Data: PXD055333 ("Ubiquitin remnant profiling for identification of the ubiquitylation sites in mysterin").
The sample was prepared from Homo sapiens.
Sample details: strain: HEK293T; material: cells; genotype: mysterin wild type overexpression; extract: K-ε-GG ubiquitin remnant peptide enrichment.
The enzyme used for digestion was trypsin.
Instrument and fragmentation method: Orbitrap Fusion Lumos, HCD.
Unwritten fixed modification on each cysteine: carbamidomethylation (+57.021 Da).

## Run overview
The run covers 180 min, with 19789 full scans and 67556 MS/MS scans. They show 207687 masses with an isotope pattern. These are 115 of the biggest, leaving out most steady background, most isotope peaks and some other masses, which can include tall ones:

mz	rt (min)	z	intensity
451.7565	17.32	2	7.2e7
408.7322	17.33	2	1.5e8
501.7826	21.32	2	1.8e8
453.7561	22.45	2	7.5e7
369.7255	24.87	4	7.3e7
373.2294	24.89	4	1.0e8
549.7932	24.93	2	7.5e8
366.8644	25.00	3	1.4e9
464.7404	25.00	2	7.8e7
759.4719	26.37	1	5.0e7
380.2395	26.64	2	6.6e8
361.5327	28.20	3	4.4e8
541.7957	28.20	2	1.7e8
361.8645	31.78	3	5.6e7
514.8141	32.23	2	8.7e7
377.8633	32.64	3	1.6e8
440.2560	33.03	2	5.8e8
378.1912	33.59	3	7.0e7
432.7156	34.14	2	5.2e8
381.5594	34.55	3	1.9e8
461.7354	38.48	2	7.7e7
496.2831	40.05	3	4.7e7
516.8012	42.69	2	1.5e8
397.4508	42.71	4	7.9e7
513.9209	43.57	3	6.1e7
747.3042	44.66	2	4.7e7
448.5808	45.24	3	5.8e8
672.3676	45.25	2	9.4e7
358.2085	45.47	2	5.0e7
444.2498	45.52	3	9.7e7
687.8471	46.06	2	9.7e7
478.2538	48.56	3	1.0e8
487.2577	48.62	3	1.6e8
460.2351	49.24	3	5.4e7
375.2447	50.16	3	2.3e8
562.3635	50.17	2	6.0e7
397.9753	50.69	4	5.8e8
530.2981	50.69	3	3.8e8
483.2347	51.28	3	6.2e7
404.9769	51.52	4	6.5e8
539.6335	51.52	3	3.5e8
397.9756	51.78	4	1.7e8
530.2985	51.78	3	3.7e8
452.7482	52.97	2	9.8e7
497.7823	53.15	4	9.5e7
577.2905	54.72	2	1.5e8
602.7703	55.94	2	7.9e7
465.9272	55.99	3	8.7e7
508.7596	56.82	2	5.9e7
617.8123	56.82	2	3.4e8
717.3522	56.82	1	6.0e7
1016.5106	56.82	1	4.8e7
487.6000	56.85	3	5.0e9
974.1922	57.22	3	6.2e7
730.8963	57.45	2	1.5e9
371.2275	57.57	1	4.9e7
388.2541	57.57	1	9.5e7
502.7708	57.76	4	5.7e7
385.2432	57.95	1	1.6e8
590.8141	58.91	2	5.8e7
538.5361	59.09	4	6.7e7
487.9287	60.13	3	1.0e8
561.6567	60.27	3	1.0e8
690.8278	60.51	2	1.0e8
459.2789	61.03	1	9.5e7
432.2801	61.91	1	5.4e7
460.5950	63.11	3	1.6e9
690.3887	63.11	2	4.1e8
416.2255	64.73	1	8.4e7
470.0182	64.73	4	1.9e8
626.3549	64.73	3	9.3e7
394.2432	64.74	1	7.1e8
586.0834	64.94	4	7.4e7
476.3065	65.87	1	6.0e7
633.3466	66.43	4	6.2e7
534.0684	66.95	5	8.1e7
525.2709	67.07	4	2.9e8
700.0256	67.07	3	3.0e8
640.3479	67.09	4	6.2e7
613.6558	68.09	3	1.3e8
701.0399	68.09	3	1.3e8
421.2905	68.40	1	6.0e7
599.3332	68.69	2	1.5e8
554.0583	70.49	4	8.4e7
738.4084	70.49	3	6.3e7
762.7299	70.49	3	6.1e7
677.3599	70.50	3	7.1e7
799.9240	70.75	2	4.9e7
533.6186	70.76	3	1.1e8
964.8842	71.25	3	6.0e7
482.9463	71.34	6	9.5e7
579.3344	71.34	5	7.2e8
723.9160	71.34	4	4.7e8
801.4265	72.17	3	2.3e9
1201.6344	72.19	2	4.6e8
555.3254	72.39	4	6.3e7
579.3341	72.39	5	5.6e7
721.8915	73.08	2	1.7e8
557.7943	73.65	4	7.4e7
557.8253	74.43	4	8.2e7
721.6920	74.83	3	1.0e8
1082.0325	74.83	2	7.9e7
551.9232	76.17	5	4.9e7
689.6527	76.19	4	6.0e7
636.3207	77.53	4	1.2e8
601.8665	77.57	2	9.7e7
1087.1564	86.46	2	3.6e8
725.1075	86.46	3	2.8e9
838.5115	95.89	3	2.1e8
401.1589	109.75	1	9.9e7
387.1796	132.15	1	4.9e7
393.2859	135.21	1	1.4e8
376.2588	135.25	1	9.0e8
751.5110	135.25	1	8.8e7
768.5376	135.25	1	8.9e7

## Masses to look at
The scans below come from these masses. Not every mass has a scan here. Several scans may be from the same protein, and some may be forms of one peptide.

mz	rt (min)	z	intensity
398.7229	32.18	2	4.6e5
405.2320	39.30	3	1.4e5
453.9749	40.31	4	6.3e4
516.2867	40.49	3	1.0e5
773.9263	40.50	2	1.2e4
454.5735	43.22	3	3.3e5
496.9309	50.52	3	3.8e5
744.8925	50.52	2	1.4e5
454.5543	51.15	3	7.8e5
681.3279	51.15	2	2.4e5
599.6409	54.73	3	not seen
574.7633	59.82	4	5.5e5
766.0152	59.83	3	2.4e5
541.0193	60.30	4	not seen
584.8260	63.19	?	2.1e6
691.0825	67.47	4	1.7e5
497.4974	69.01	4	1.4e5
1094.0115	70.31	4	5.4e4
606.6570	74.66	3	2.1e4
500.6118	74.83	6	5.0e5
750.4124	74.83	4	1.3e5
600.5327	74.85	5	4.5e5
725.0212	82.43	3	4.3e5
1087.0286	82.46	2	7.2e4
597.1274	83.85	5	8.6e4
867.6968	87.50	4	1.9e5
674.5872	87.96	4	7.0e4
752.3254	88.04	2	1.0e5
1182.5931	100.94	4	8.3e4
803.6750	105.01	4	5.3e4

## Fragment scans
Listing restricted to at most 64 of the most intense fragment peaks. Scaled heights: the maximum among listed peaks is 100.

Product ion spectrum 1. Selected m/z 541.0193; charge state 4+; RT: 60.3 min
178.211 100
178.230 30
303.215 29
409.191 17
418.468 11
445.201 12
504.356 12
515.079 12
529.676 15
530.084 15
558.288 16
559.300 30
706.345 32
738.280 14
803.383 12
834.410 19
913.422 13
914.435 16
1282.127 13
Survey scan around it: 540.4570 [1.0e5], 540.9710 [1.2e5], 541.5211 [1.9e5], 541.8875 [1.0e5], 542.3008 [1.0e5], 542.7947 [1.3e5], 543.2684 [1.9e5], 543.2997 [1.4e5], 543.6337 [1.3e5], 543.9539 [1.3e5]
Interpretation: SDK[GG]LPEEMGLLQGSSGDKR
Posterior probability: 90%
Lower-ranked matches: -
Explained peaks:
178.211 100 none
178.230 30 none
303.215 29 y2
409.191 17 y8-NH3^2
418.468 11 none
445.201 12 b3
504.356 12 none
515.079 12 none
529.676 15 none
530.084 15 none
558.288 16 b4
559.300 30 y11^2
706.345 32 y7
738.280 14 none
803.383 12 none
834.410 19 y8
913.422 13 b7
914.435 16 none
1282.127 13 none

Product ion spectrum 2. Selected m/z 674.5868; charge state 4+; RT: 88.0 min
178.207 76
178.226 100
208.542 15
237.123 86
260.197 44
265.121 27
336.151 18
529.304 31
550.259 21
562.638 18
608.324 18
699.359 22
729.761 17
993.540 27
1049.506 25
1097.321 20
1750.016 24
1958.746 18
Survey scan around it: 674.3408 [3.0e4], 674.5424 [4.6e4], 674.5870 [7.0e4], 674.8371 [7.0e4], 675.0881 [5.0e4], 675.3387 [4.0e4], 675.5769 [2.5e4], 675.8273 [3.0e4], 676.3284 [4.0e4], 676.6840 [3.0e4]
Interpretation: TYTAYVDLEK[GG]DFAAEVVHPGDLK
Posterior probability: 60%
Lower-ranked matches: another sequence or form [40%]
Explained peaks:
178.207 76 none
178.226 100 none
208.542 15 none
237.123 86 a2
260.197 44 y2
265.121 27 b2
336.151 18 none
529.304 31 y5
550.259 21 none
562.638 18 none
608.324 18 none
699.359 22 y13^2
729.761 17 none
993.540 27 y9
1049.506 25 none
1097.321 20 none
1750.016 24 none
1958.746 18 none

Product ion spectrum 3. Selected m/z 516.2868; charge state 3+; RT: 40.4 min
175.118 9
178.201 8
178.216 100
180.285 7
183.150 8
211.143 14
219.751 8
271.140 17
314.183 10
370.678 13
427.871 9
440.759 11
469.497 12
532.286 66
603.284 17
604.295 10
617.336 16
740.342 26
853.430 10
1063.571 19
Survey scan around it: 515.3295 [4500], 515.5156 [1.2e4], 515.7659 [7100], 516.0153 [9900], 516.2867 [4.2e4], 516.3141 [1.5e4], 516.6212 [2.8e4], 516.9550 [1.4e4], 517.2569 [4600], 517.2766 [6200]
Interpretation: AK[GG]AVPLIHQEGNR
Posterior probability: 99%
Lower-ranked matches: -
Explained peaks:
175.118 9 y1
178.201 8 none
178.216 100 none
180.285 7 none
183.150 8 int PL-CO
211.143 14 int PL
219.751 8 none
271.140 17 none
314.183 10 b2
370.678 13 y6^2
427.871 9 none
440.759 11 none
469.497 12 none
532.286 66 y9^2
603.284 17 y5
604.295 10 none
617.336 16 y11^2
740.342 26 y6
853.430 10 y7
1063.571 19 y9

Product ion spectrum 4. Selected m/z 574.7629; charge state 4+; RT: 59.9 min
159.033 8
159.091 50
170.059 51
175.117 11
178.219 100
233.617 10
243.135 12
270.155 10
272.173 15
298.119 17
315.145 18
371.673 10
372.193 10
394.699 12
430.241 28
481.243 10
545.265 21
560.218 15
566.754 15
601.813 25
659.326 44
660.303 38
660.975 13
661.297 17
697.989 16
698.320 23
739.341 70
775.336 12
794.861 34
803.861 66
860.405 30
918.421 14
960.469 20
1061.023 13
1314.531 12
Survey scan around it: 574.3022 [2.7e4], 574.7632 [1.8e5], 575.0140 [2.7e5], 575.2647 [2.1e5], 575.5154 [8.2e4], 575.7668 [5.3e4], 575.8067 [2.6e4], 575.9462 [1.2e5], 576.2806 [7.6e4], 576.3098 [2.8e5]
Interpretation: WQFDIECDK[GG]TAKDDSAPR
Posterior probability: 98%
Lower-ranked matches: -
Explained peaks:
159.033 8 none
159.091 50 W immonium
170.059 51 none
175.117 11 y1
178.219 100 none
233.617 10 none
243.135 12 int IE
270.155 10 none
272.173 15 y2
298.119 17 b2-NH3
315.145 18 b2
371.673 10 none
372.193 10 none
394.699 12 y7^2
430.241 28 y4
481.243 10 none
545.265 21 y5
560.218 15 b4-NH3
566.754 15 none
601.813 25 y10^2
659.326 44 y11^2
660.303 38 y6
660.975 13 none
661.297 17 y16^3
697.989 16 none
698.320 23 none
739.341 70 y12^2
775.336 12 none
794.861 34 y13-H2O^2
803.861 66 y13^2
860.405 30 y14^2
918.421 14 none
960.469 20 y9
1061.023 13 none
1314.531 12 none

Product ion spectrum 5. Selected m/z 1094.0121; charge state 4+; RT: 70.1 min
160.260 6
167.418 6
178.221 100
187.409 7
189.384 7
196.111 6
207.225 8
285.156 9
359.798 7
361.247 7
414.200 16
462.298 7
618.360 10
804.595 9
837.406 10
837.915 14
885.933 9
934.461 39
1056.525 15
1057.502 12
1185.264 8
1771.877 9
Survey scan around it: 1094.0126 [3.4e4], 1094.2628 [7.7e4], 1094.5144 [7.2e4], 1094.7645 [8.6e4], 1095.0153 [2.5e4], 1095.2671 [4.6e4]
Interpretation: AAEAAASAYYNPGNPHNVYMPTSQPPPPPYYPPEDKK[GG]TQ
Posterior probability: 30%
Lower-ranked matches: AAEAAASAYYNPGNPHNVYMPTSQPPPPPYYPPEDK[GG]KTQ [30%]; another sequence or form [40%]
Explained peaks (first sequence):
160.260 6 none
167.418 6 none
178.221 100 none
187.409 7 none
189.384 7 none
196.111 6 none
207.225 8 none
285.156 9 none
359.798 7 none
361.247 7 none
414.200 16 b5
462.298 7 none
618.360 10 y4
804.595 9 none
837.406 10 y13^2
837.915 14 y13^2 iso1
885.933 9 y14^2
934.461 39 y15^2
1056.525 15 y8
1057.502 12 none
1185.264 8 none
1771.877 9 none

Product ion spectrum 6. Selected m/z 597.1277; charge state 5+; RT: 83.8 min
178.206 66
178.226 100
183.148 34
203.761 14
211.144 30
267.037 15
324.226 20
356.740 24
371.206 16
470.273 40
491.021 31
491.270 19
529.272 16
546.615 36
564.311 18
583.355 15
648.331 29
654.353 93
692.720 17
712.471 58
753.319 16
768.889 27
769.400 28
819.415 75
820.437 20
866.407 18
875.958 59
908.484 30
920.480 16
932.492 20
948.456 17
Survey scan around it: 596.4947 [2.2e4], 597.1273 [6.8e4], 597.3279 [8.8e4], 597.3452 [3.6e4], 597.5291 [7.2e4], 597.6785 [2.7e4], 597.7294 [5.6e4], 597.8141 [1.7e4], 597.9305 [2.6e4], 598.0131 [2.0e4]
Interpretation: [Gln->pyro-Glu]-QDLVK[GG]AGVLPLLTGAITHHGHHTDVVR
Posterior probability: 90%
Lower-ranked matches: -
Explained peaks:
178.206 66 none
178.226 100 none
183.148 34 int LP-CO
203.761 14 none
211.144 30 int LP
267.037 15 none
324.226 20 int LPL
356.740 24 none
371.206 16 int K[GG]AG
470.273 40 y4-H2O
491.021 31 none
491.270 19 none
529.272 16 y9^2
546.615 36 y15^3
564.311 18 none
583.355 15 none
648.331 29 y11^2
654.353 93 y18^3
692.720 17 none
712.471 58 none
753.319 16 none
768.889 27 y14^2
769.400 28 none
819.415 75 y15^2
820.437 20 none
866.407 18 none
875.958 59 y16^2
908.484 30 b8
920.480 16 y8
932.492 20 y17^2
948.456 17 none

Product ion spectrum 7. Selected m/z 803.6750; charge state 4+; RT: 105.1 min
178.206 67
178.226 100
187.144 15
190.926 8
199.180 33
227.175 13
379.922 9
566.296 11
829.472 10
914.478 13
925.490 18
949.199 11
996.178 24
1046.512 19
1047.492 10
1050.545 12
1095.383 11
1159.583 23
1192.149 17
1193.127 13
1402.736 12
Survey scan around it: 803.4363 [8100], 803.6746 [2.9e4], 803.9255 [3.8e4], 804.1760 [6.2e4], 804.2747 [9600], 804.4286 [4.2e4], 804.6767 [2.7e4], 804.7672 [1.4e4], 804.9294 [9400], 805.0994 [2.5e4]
Interpretation: LLGMGDIEGLIDKVNELK[GG]LDDNEALIEK
Posterior probability: 35%
Lower-ranked matches: LLGMGDIEGLIDK[GG]VNELKLDDNEALIEK [25%]; another sequence or form [40%]
Explained peaks (first sequence):
178.206 67 none
178.226 100 none
187.144 15 none
190.926 8 none
199.180 33 a2
227.175 13 b2
379.922 9 none
566.296 11 none
829.472 10 none
914.478 13 none
925.490 18 none
949.199 11 none
996.178 24 none
1046.512 19 y9
1047.492 10 none
1050.545 12 y17^2
1095.383 11 none
1159.583 23 y10
1192.149 17 y20^2
1193.127 13 none
1402.736 12 none

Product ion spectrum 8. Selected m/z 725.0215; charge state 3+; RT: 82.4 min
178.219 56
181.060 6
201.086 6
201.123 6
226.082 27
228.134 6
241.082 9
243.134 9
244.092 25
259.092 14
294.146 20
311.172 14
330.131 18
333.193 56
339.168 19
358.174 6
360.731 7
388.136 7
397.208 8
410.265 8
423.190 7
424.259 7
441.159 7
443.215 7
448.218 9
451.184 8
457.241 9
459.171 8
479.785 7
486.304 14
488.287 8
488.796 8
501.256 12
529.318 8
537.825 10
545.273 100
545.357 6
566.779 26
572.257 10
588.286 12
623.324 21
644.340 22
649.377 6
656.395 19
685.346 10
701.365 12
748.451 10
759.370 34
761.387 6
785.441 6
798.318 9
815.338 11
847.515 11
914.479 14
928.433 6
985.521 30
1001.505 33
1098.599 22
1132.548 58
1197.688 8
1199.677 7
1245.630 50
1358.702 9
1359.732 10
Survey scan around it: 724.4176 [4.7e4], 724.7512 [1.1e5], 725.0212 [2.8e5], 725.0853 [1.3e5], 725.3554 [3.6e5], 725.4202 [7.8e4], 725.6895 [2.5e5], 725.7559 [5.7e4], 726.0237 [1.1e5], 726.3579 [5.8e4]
Interpretation: ENLEEEAIIMK[GG]DVPDWK
Posterior probability: 99%
Lower-ranked matches: -
Explained peaks:
178.219 56 none
181.060 6 none
201.086 6 int EA
201.123 6 none
226.082 27 b2-H2O
228.134 6 int NL
241.082 9 int EE-H2O
243.134 9 int LE
244.092 25 b2
259.092 14 int EE
294.146 20 none
311.172 14 none
330.131 18 int EEA
333.193 56 y2
339.168 19 b3-H2O
358.174 6 int K[GG]D
360.731 7 none
388.136 7 int EEE
397.208 8 none
410.265 8 none
423.190 7 none
424.259 7 none
441.159 7 none
443.215 7 int EEAI
448.218 9 y3
451.184 8 none
457.241 9 int K[GG]DV
459.171 8 int EEEA
479.785 7 none
486.304 14 none
488.287 8 none
488.796 8 none
501.256 12 y7^2
529.318 8 none
537.825 10 none
545.273 100 y4
545.357 6 none
566.779 26 y8^2
572.257 10 none
588.286 12 none
623.324 21 y9^2
644.340 22 y5
649.377 6 none
656.395 19 none
685.346 10 none
701.365 12 none
748.451 10 none
759.370 34 y6
761.387 6 none
785.441 6 none
798.318 9 b7-NH3
815.338 11 b7
847.515 11 none
914.479 14 none
928.433 6 b8
985.521 30 none
1001.505 33 y7
1098.599 22 none
1132.548 58 y8
1197.688 8 none
1199.677 7 none
1245.630 50 y9
1358.702 9 y10
1359.732 10 none

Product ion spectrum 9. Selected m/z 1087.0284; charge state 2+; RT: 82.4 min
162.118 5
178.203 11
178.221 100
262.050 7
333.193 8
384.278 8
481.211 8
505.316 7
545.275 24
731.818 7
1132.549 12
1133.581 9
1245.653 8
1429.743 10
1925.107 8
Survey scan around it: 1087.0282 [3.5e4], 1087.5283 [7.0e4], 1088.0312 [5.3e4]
The same neutral mass as scan 8, in a different charge state and at about the same time. Shared peaks include that scan's y2, y4 and y8.
Interpretation: ENLEEEAIIMK[GG]DVPDWK
Posterior probability: 90%
Lower-ranked matches: -
Explained peaks:
162.118 5 none
178.203 11 none
178.221 100 none
262.050 7 none
333.193 8 y2
384.278 8 none
481.211 8 none
505.316 7 none
545.275 24 y4
731.818 7 none
1132.549 12 y8
1133.581 9 none
1245.653 8 none
1429.743 10 y11
1925.107 8 none

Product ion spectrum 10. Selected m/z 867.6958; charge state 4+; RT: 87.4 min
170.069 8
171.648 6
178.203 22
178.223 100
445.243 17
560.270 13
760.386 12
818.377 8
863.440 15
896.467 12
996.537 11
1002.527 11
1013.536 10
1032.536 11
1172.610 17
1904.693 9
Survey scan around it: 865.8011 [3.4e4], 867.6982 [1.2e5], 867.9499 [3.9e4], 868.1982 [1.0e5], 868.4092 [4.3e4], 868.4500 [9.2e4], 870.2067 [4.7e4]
Interpretation: no confident match

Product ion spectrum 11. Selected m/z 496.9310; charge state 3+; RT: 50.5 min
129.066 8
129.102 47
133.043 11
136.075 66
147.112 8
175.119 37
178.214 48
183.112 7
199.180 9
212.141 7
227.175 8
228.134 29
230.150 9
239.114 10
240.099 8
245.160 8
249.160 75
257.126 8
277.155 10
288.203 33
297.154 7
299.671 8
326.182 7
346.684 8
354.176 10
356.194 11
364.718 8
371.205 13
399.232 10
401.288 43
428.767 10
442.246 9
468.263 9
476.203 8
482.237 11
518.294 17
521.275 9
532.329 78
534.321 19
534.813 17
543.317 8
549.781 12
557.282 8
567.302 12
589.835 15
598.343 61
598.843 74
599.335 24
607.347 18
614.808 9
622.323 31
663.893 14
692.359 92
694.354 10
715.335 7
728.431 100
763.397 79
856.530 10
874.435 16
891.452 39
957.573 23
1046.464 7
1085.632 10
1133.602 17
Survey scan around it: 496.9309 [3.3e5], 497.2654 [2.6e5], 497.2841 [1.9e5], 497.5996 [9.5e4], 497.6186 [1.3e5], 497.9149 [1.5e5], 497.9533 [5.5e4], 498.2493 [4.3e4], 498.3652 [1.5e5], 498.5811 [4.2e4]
Interpretation: AGVQK[GG]QACMLIR
Posterior probability: 99%
Lower-ranked matches: -
Explained peaks:
129.066 8 b2
129.102 47 none
133.043 11 C(cam) immonium
136.075 66 none
147.112 8 none
175.119 37 y1
178.214 48 none
183.112 7 none
199.180 9 none
212.141 7 none
227.175 8 none
228.134 29 b3
230.150 9 none
239.114 10 none
240.099 8 none
245.160 8 none
249.160 75 none
257.126 8 none
277.155 10 none
288.203 33 y2
297.154 7 none
299.671 8 b5^2
326.182 7 none
346.684 8 y5^2
354.176 10 none
356.194 11 b4
364.718 8 none
371.205 13 none
399.232 10 none
401.288 43 y3
428.767 10 none
442.246 9 none
468.263 9 none
476.203 8 int ACML
482.237 11 none
518.294 17 none
521.275 9 none
532.329 78 y4
534.321 19 none
534.813 17 none
543.317 8 none
549.781 12 none
557.282 8 none
567.302 12 y8^2
589.835 15 none
598.343 61 none
598.843 74 none
599.335 24 none
607.347 18 none
614.808 9 none
622.323 31 none
663.893 14 none
692.359 92 y5
694.354 10 none
715.335 7 none
728.431 100 none
763.397 79 y6
856.530 10 none
874.435 16 y7-NH3
891.452 39 y7
957.573 23 none
1046.464 7 none
1085.632 10 none
1133.602 17 y8

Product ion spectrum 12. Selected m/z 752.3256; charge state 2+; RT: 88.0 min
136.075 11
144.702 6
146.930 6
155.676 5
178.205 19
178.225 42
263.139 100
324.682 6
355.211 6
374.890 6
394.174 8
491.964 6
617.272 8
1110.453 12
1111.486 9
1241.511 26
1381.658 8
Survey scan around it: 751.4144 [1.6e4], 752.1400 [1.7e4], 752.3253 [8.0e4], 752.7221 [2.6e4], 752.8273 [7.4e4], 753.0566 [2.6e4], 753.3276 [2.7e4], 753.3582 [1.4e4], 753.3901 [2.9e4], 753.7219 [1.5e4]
Interpretation: GK[GG]DAMQSFMMPF
Posterior probability: 85%
Lower-ranked matches: another sequence or form [15%]
Explained peaks:
136.075 11 none
144.702 6 none
146.930 6 none
155.676 5 none
178.205 19 none
178.225 42 none
263.139 100 y2
324.682 6 none
355.211 6 none
374.890 6 none
394.174 8 y3
491.964 6 none
617.272 8 b5
1110.453 12 none
1111.486 9 none
1241.511 26 b10
1381.658 8 none

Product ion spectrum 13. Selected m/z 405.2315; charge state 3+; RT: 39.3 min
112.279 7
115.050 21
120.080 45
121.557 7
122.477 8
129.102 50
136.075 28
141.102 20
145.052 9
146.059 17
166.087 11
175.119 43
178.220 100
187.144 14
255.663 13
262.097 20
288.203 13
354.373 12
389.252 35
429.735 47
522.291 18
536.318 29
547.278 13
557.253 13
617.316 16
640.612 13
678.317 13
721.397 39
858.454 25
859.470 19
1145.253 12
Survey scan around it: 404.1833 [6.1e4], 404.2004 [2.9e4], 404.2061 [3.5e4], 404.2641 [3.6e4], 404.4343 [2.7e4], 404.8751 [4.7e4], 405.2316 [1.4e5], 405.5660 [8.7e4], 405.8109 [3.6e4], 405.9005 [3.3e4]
Interpretation: LK[GG]HGQFTLR
Posterior probability: 99%
Lower-ranked matches: -
Explained peaks:
112.279 7 none
115.050 21 none
120.080 45 F immonium
121.557 7 none
122.477 8 none
129.102 50 none
136.075 28 none
141.102 20 none
145.052 9 none
146.059 17 none
166.087 11 none
175.119 43 y1
178.220 100 none
187.144 14 none
255.663 13 none
262.097 20 none
288.203 13 y2
354.373 12 none
389.252 35 y3
429.735 47 y7^2
522.291 18 none
536.318 29 y4
547.278 13 none
557.253 13 none
617.316 16 none
640.612 13 none
678.317 13 none
721.397 39 y6
858.454 25 y7
859.470 19 none
1145.253 12 none

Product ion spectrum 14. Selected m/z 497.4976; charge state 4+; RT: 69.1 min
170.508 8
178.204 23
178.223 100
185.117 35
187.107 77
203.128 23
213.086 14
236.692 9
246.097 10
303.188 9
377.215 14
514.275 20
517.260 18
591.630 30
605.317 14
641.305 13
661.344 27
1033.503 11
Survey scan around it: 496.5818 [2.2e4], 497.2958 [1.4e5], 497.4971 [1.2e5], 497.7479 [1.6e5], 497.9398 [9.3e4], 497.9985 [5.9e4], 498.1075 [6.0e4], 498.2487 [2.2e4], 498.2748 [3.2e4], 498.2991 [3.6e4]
Interpretation: DVPDWK[GG]VGESVFHTTR
Posterior probability: 90%
Lower-ranked matches: -
Explained peaks:
170.508 8 none
178.204 23 none
178.223 100 none
185.117 35 none
187.107 77 a2
203.128 23 none
213.086 14 int PD
236.692 9 none
246.097 10 none
303.188 9 none
377.215 14 y3
514.275 20 y4
517.260 18 y9^2
591.630 30 y14^3
605.317 14 none
641.305 13 int PDWK[GG]
661.344 27 y5
1033.503 11 y9

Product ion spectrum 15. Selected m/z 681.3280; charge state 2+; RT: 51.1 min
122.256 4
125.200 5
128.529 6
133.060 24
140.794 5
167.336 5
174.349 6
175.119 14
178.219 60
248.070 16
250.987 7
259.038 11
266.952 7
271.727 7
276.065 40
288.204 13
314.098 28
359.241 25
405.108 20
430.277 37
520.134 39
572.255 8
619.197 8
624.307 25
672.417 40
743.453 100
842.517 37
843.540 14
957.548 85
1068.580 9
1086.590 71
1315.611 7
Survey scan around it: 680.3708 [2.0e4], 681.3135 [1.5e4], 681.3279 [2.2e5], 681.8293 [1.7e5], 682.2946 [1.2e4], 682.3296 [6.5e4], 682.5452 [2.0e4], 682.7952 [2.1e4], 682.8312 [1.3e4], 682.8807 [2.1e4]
Interpretation: DCEDVAK[GG]AALR
Posterior probability: 99%
Lower-ranked matches: -
Explained peaks:
122.256 4 none
125.200 5 none
128.529 6 none
133.060 24 none
140.794 5 none
167.336 5 none
174.349 6 none
175.119 14 y1
178.219 60 none
248.070 16 a2
250.987 7 none
259.038 11 none
266.952 7 none
271.727 7 none
276.065 40 b2
288.204 13 y2
314.098 28 none
359.241 25 y3
405.108 20 b3
430.277 37 y4
520.134 39 b4
572.255 8 none
619.197 8 b5
624.307 25 none
672.417 40 y5
743.453 100 y6
842.517 37 y7
843.540 14 none
957.548 85 y8
1068.580 9 y9-H2O
1086.590 71 y9
1315.611 7 none

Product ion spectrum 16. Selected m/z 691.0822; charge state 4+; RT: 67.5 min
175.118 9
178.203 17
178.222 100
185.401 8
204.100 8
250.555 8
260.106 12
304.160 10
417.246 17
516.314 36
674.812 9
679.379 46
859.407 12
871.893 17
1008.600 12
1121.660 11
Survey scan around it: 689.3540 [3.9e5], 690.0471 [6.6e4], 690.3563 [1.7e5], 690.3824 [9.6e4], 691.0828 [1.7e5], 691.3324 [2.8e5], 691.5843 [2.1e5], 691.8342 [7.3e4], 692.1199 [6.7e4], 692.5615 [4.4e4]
Interpretation: IVK[GG]ADEHVIDQGDDGDNFYVIER
Posterior probability: 60%
Lower-ranked matches: another sequence or form [40%]
Explained peaks:
175.118 9 y1
178.203 17 none
178.222 100 none
185.401 8 none
204.100 8 none
250.555 8 none
260.106 12 none
304.160 10 y2
417.246 17 y3
516.314 36 y4
674.812 9 none
679.379 46 y5
859.407 12 none
871.893 17 none
1008.600 12 none
1121.660 11 none

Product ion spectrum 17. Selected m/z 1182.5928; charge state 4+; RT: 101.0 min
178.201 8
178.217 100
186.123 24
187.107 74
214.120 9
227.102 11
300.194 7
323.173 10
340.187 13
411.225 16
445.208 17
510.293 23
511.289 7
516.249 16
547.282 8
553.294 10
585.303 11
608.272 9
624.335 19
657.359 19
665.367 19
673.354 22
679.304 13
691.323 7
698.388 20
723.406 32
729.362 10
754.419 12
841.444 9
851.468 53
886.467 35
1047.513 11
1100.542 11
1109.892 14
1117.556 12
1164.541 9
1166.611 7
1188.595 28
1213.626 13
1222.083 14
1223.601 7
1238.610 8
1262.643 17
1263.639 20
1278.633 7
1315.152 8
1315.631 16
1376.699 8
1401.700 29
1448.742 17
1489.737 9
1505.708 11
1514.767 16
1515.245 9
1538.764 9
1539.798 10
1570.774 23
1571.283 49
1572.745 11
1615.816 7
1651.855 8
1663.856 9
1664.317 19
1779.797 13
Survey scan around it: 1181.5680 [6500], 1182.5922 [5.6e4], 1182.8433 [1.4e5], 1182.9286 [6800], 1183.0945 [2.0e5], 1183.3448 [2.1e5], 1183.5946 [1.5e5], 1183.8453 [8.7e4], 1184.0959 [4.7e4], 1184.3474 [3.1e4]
Interpretation: not identified

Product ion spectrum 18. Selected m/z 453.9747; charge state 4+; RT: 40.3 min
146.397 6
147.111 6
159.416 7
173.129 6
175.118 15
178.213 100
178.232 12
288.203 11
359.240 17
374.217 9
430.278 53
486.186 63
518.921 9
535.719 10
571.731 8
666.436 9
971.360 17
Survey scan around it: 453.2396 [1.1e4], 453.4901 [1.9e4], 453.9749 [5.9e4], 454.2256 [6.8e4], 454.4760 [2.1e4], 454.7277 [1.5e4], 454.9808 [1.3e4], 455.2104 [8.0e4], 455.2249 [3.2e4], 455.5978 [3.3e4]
Against scan 15, this peptide measures about 451.23 Da heavier. The peaks in common include that scan's y1, y2, y3 and y4. Shifted by that mass: that scan's b4 to 971.360 (b8 here).
Interpretation: SAHRDCEDVAK[GG]AALR
Posterior probability: 90%
Lower-ranked matches: -
Explained peaks:
146.397 6 none
147.111 6 none
159.416 7 none
173.129 6 none
175.118 15 y1
178.213 100 none
178.232 12 none
288.203 11 y2
359.240 17 y3
374.217 9 none
430.278 53 y4
486.186 63 b8^2
518.921 9 none
535.719 10 b9^2
571.731 8 none
666.436 9 none
971.360 17 b8

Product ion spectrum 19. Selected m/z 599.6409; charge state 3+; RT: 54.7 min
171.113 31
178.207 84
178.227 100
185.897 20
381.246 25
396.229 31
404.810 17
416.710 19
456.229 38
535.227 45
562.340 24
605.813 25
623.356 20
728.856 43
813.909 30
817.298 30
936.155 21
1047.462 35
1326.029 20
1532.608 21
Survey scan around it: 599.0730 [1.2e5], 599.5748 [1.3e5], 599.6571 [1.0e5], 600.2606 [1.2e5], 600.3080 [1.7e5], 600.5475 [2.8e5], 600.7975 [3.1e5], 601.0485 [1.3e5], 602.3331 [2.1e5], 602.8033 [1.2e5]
Interpretation: GIAVMDK[GG]EGNVLGHSR
Posterior probability: 90%
Lower-ranked matches: -
Explained peaks:
171.113 31 b2
178.207 84 none
178.227 100 none
185.897 20 none
381.246 25 none
396.229 31 none
404.810 17 none
416.710 19 none
456.229 38 y4
535.227 45 none
562.340 24 none
605.813 25 y10^2
623.356 20 none
728.856 43 y12^2
813.909 30 y14^2
817.298 30 none
936.155 21 none
1047.462 35 none
1326.029 20 none
1532.608 21 none

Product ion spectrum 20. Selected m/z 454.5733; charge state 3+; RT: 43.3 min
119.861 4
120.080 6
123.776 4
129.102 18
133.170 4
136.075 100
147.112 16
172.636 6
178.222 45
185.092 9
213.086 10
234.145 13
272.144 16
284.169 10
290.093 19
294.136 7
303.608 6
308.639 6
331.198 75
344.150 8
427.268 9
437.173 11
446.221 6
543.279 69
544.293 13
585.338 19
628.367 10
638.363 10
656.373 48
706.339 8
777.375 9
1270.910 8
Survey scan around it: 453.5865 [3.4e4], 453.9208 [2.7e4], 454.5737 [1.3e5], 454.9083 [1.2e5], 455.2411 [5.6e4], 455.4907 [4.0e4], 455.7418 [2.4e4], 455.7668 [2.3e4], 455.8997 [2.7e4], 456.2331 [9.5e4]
Interpretation: K[GG]LASAAYPDPSK
Posterior probability: 99%
Lower-ranked matches: -
Explained peaks:
119.861 4 none
120.080 6 none
123.776 4 none
129.102 18 y1-H2O
133.170 4 none
136.075 100 Y immonium
147.112 16 y1
172.636 6 none
178.222 45 none
185.092 9 int PS
213.086 10 int PD
234.145 13 y2
272.144 16 y5^2
284.169 10 b5-H2O^2
290.093 19 none
294.136 7 none
303.608 6 none
308.639 6 none
331.198 75 y3
344.150 8 none
427.268 9 b3
437.173 11 none
446.221 6 y4
543.279 69 y5
544.293 13 none
585.338 19 b5
628.367 10 none
638.363 10 b6-H2O
656.373 48 b6
706.339 8 y6
777.375 9 y7
1270.910 8 none

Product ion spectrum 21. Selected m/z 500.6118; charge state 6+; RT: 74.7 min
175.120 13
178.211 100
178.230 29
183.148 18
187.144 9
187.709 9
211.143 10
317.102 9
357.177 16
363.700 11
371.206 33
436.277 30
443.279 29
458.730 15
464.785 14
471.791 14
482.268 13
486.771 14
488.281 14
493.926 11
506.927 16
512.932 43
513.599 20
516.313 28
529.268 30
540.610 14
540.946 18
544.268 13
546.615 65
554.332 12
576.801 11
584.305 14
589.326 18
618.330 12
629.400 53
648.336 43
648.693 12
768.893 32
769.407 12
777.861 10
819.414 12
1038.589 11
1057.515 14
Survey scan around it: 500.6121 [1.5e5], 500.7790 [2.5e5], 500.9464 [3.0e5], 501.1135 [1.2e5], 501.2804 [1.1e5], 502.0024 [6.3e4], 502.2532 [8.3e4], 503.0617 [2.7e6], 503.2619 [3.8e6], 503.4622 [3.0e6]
Compared with scan 6, the neutral mass is about 17.03 Da heavier. The peaks in common include scan 6's y9^2, y14^2, y15^2 and y15^3.
Interpretation: QDLVK[GG]AGVLPLLTGAITHHGHHTDVVR
Posterior probability: 90%
Lower-ranked matches: -
Explained peaks:
175.120 13 y1
178.211 100 none
178.230 29 none
183.148 18 none
187.144 9 none
187.709 9 none
211.143 10 none
317.102 9 none
357.177 16 b3
363.700 11 y6^2
371.206 33 int K[GG]AG
436.277 30 none
443.279 29 none
458.730 15 none
464.785 14 none
471.791 14 none
482.268 13 none
486.771 14 none
488.281 14 y4
493.926 11 y13^3
506.927 16 none
512.932 43 y14^3
513.599 20 none
516.313 28 none
529.268 30 y9^2
540.610 14 none
540.946 18 none
544.268 13 none
546.615 65 y15^3
554.332 12 none
576.801 11 none
584.305 14 y16^3
589.326 18 y5
618.330 12 none
629.400 53 none
648.336 43 none
648.693 12 none
768.893 32 y14^2
769.407 12 b6
777.861 10 none
819.414 12 y15^2
1038.589 11 b9
1057.515 14 y9

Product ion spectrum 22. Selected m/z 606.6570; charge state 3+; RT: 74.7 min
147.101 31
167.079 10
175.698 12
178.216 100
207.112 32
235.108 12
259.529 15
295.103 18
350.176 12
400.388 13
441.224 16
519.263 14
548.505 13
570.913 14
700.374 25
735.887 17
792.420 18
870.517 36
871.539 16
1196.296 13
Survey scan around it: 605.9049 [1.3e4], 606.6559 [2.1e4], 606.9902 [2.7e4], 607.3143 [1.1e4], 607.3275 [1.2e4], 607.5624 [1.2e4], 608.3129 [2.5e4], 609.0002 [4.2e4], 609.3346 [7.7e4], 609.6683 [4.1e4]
Interpretation: SFLALDWDPDLKK[GG]R
Posterior probability: 45%
Lower-ranked matches: SFLALDWDPDLK[GG]KR [40%]
Explained peaks (first sequence):
147.101 31 none
167.079 10 none
175.698 12 none
178.216 100 none
207.112 32 a2
235.108 12 b2
259.529 15 none
295.103 18 none
350.176 12 none
400.388 13 none
441.224 16 none
519.263 14 none
548.505 13 none
570.913 14 none
700.374 25 y10^2
735.887 17 y11^2
792.420 18 y12^2
870.517 36 y6
871.539 16 none
1196.296 13 none

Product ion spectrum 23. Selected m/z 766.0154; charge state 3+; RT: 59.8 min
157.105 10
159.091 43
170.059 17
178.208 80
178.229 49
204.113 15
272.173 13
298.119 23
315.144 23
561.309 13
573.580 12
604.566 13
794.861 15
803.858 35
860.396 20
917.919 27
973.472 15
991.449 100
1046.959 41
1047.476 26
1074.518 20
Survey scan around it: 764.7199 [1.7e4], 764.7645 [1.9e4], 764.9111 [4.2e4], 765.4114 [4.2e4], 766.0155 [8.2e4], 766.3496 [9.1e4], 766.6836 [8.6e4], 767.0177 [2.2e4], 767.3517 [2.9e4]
Same neutral mass as scan 4, at another charge and at about the same time. A modification may sit on another residue here, which would move the fragments between the two sites. Recurring here: scan 4's b2, y2, y13^2 and y14^2.
Interpretation: WQFDIECDKTAK[GG]DDSAPR
Posterior probability: 90%
Lower-ranked matches: -
Explained peaks:
157.105 10 none
159.091 43 W immonium
170.059 17 none
178.208 80 none
178.229 49 none
204.113 15 none
272.173 13 y2
298.119 23 b2-NH3
315.144 23 b2
561.309 13 none
573.580 12 none
604.566 13 none
794.861 15 y13-H2O^2
803.858 35 y13^2
860.396 20 y14^2
917.919 27 y15^2
973.472 15 y8
991.449 100 y16^2
1046.959 41 y17-NH3^2
1047.476 26 none
1074.518 20 y9

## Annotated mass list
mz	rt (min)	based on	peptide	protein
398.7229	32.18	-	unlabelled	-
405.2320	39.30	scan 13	LK[GG]HGQFTLR	SRP54
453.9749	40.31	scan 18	SAHRDCEDVAK[GG]AALR	ARMC6
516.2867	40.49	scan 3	AK[GG]AVPLIHQEGNR	AIP
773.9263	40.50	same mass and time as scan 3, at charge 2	AK[GG]AVPLIHQEGNR	AIP
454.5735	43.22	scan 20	K[GG]LASAAYPDPSK	YARS1
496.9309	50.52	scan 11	AGVQK[GG]QACMLIR	ARMC6
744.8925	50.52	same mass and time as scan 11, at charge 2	AGVQK[GG]QACMLIR	ARMC6
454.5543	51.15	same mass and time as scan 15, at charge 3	DCEDVAK[GG]AALR	ARMC6
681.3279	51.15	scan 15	DCEDVAK[GG]AALR	ARMC6
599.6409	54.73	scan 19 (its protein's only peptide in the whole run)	GIAVMDK[GG]EGNVLGHSR	SFXN4 (rests on one peptide)
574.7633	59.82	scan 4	WQFDIECDK[GG]TAKDDSAPR	MAD2L1
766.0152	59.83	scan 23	WQFDIECDKTAK[GG]DDSAPR	MAD2L1
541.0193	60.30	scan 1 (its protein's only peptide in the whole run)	SDK[GG]LPEEMGLLQGSSGDKR	MCAM (rests on one peptide)
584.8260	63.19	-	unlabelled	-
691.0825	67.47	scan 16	IVK[GG]ADEHVIDQGDDGDNFYVIER (uncertain)	PRKAR2A, if the peptide is right
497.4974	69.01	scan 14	DVPDWK[GG]VGESVFHTTR	NDUFA13
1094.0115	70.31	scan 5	AAEAAASAYYNPGNPHNVYMPTSQPPPPPYYPPEDKK[GG]TQ (only a guess)	WBP2, if the peptide is right
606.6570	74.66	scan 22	SFLALDWDPDLKK[GG]R (site uncertain)	USP15
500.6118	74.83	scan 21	QDLVK[GG]AGVLPLLTGAITHHGHHTDVVR	ARMC6
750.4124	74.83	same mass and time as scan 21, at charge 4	QDLVK[GG]AGVLPLLTGAITHHGHHTDVVR	ARMC6
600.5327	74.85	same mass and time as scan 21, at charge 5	QDLVK[GG]AGVLPLLTGAITHHGHHTDVVR	ARMC6
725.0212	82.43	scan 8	ENLEEEAIIMK[GG]DVPDWK	NDUFA13
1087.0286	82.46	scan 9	ENLEEEAIIMK[GG]DVPDWK	NDUFA13
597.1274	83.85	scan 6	[Gln->pyro-Glu]-QDLVK[GG]AGVLPLLTGAITHHGHHTDVVR	ARMC6
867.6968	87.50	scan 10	unlabelled	-
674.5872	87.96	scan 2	TYTAYVDLEK[GG]DFAAEVVHPGDLK (uncertain)	YARS1, if the peptide is right
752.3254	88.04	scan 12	GK[GG]DAMQSFMMPF	WBP2
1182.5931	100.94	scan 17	unlabelled	-
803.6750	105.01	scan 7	LLGMGDIEGLIDKVNELK[GG]LDDNEALIEK (only a guess)	SRP54, if the peptide is right

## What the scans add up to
- Scans 6, 11, 15, 18 and 21: 4 peptides of Armadillo repeat-containing protein 6 (ARMC6, Q6NXE6). These scans cover residues 214-240, 428-439 and 466-480 of its 501 residues.
- Scans 8, 9 and 14: 2 peptides of NADH dehydrogenase [ubiquinone] 1 alpha subcomplex subunit 13 (NDUFA13, Q9P0J0). These scans cover residues 89-115 of its 144 residues.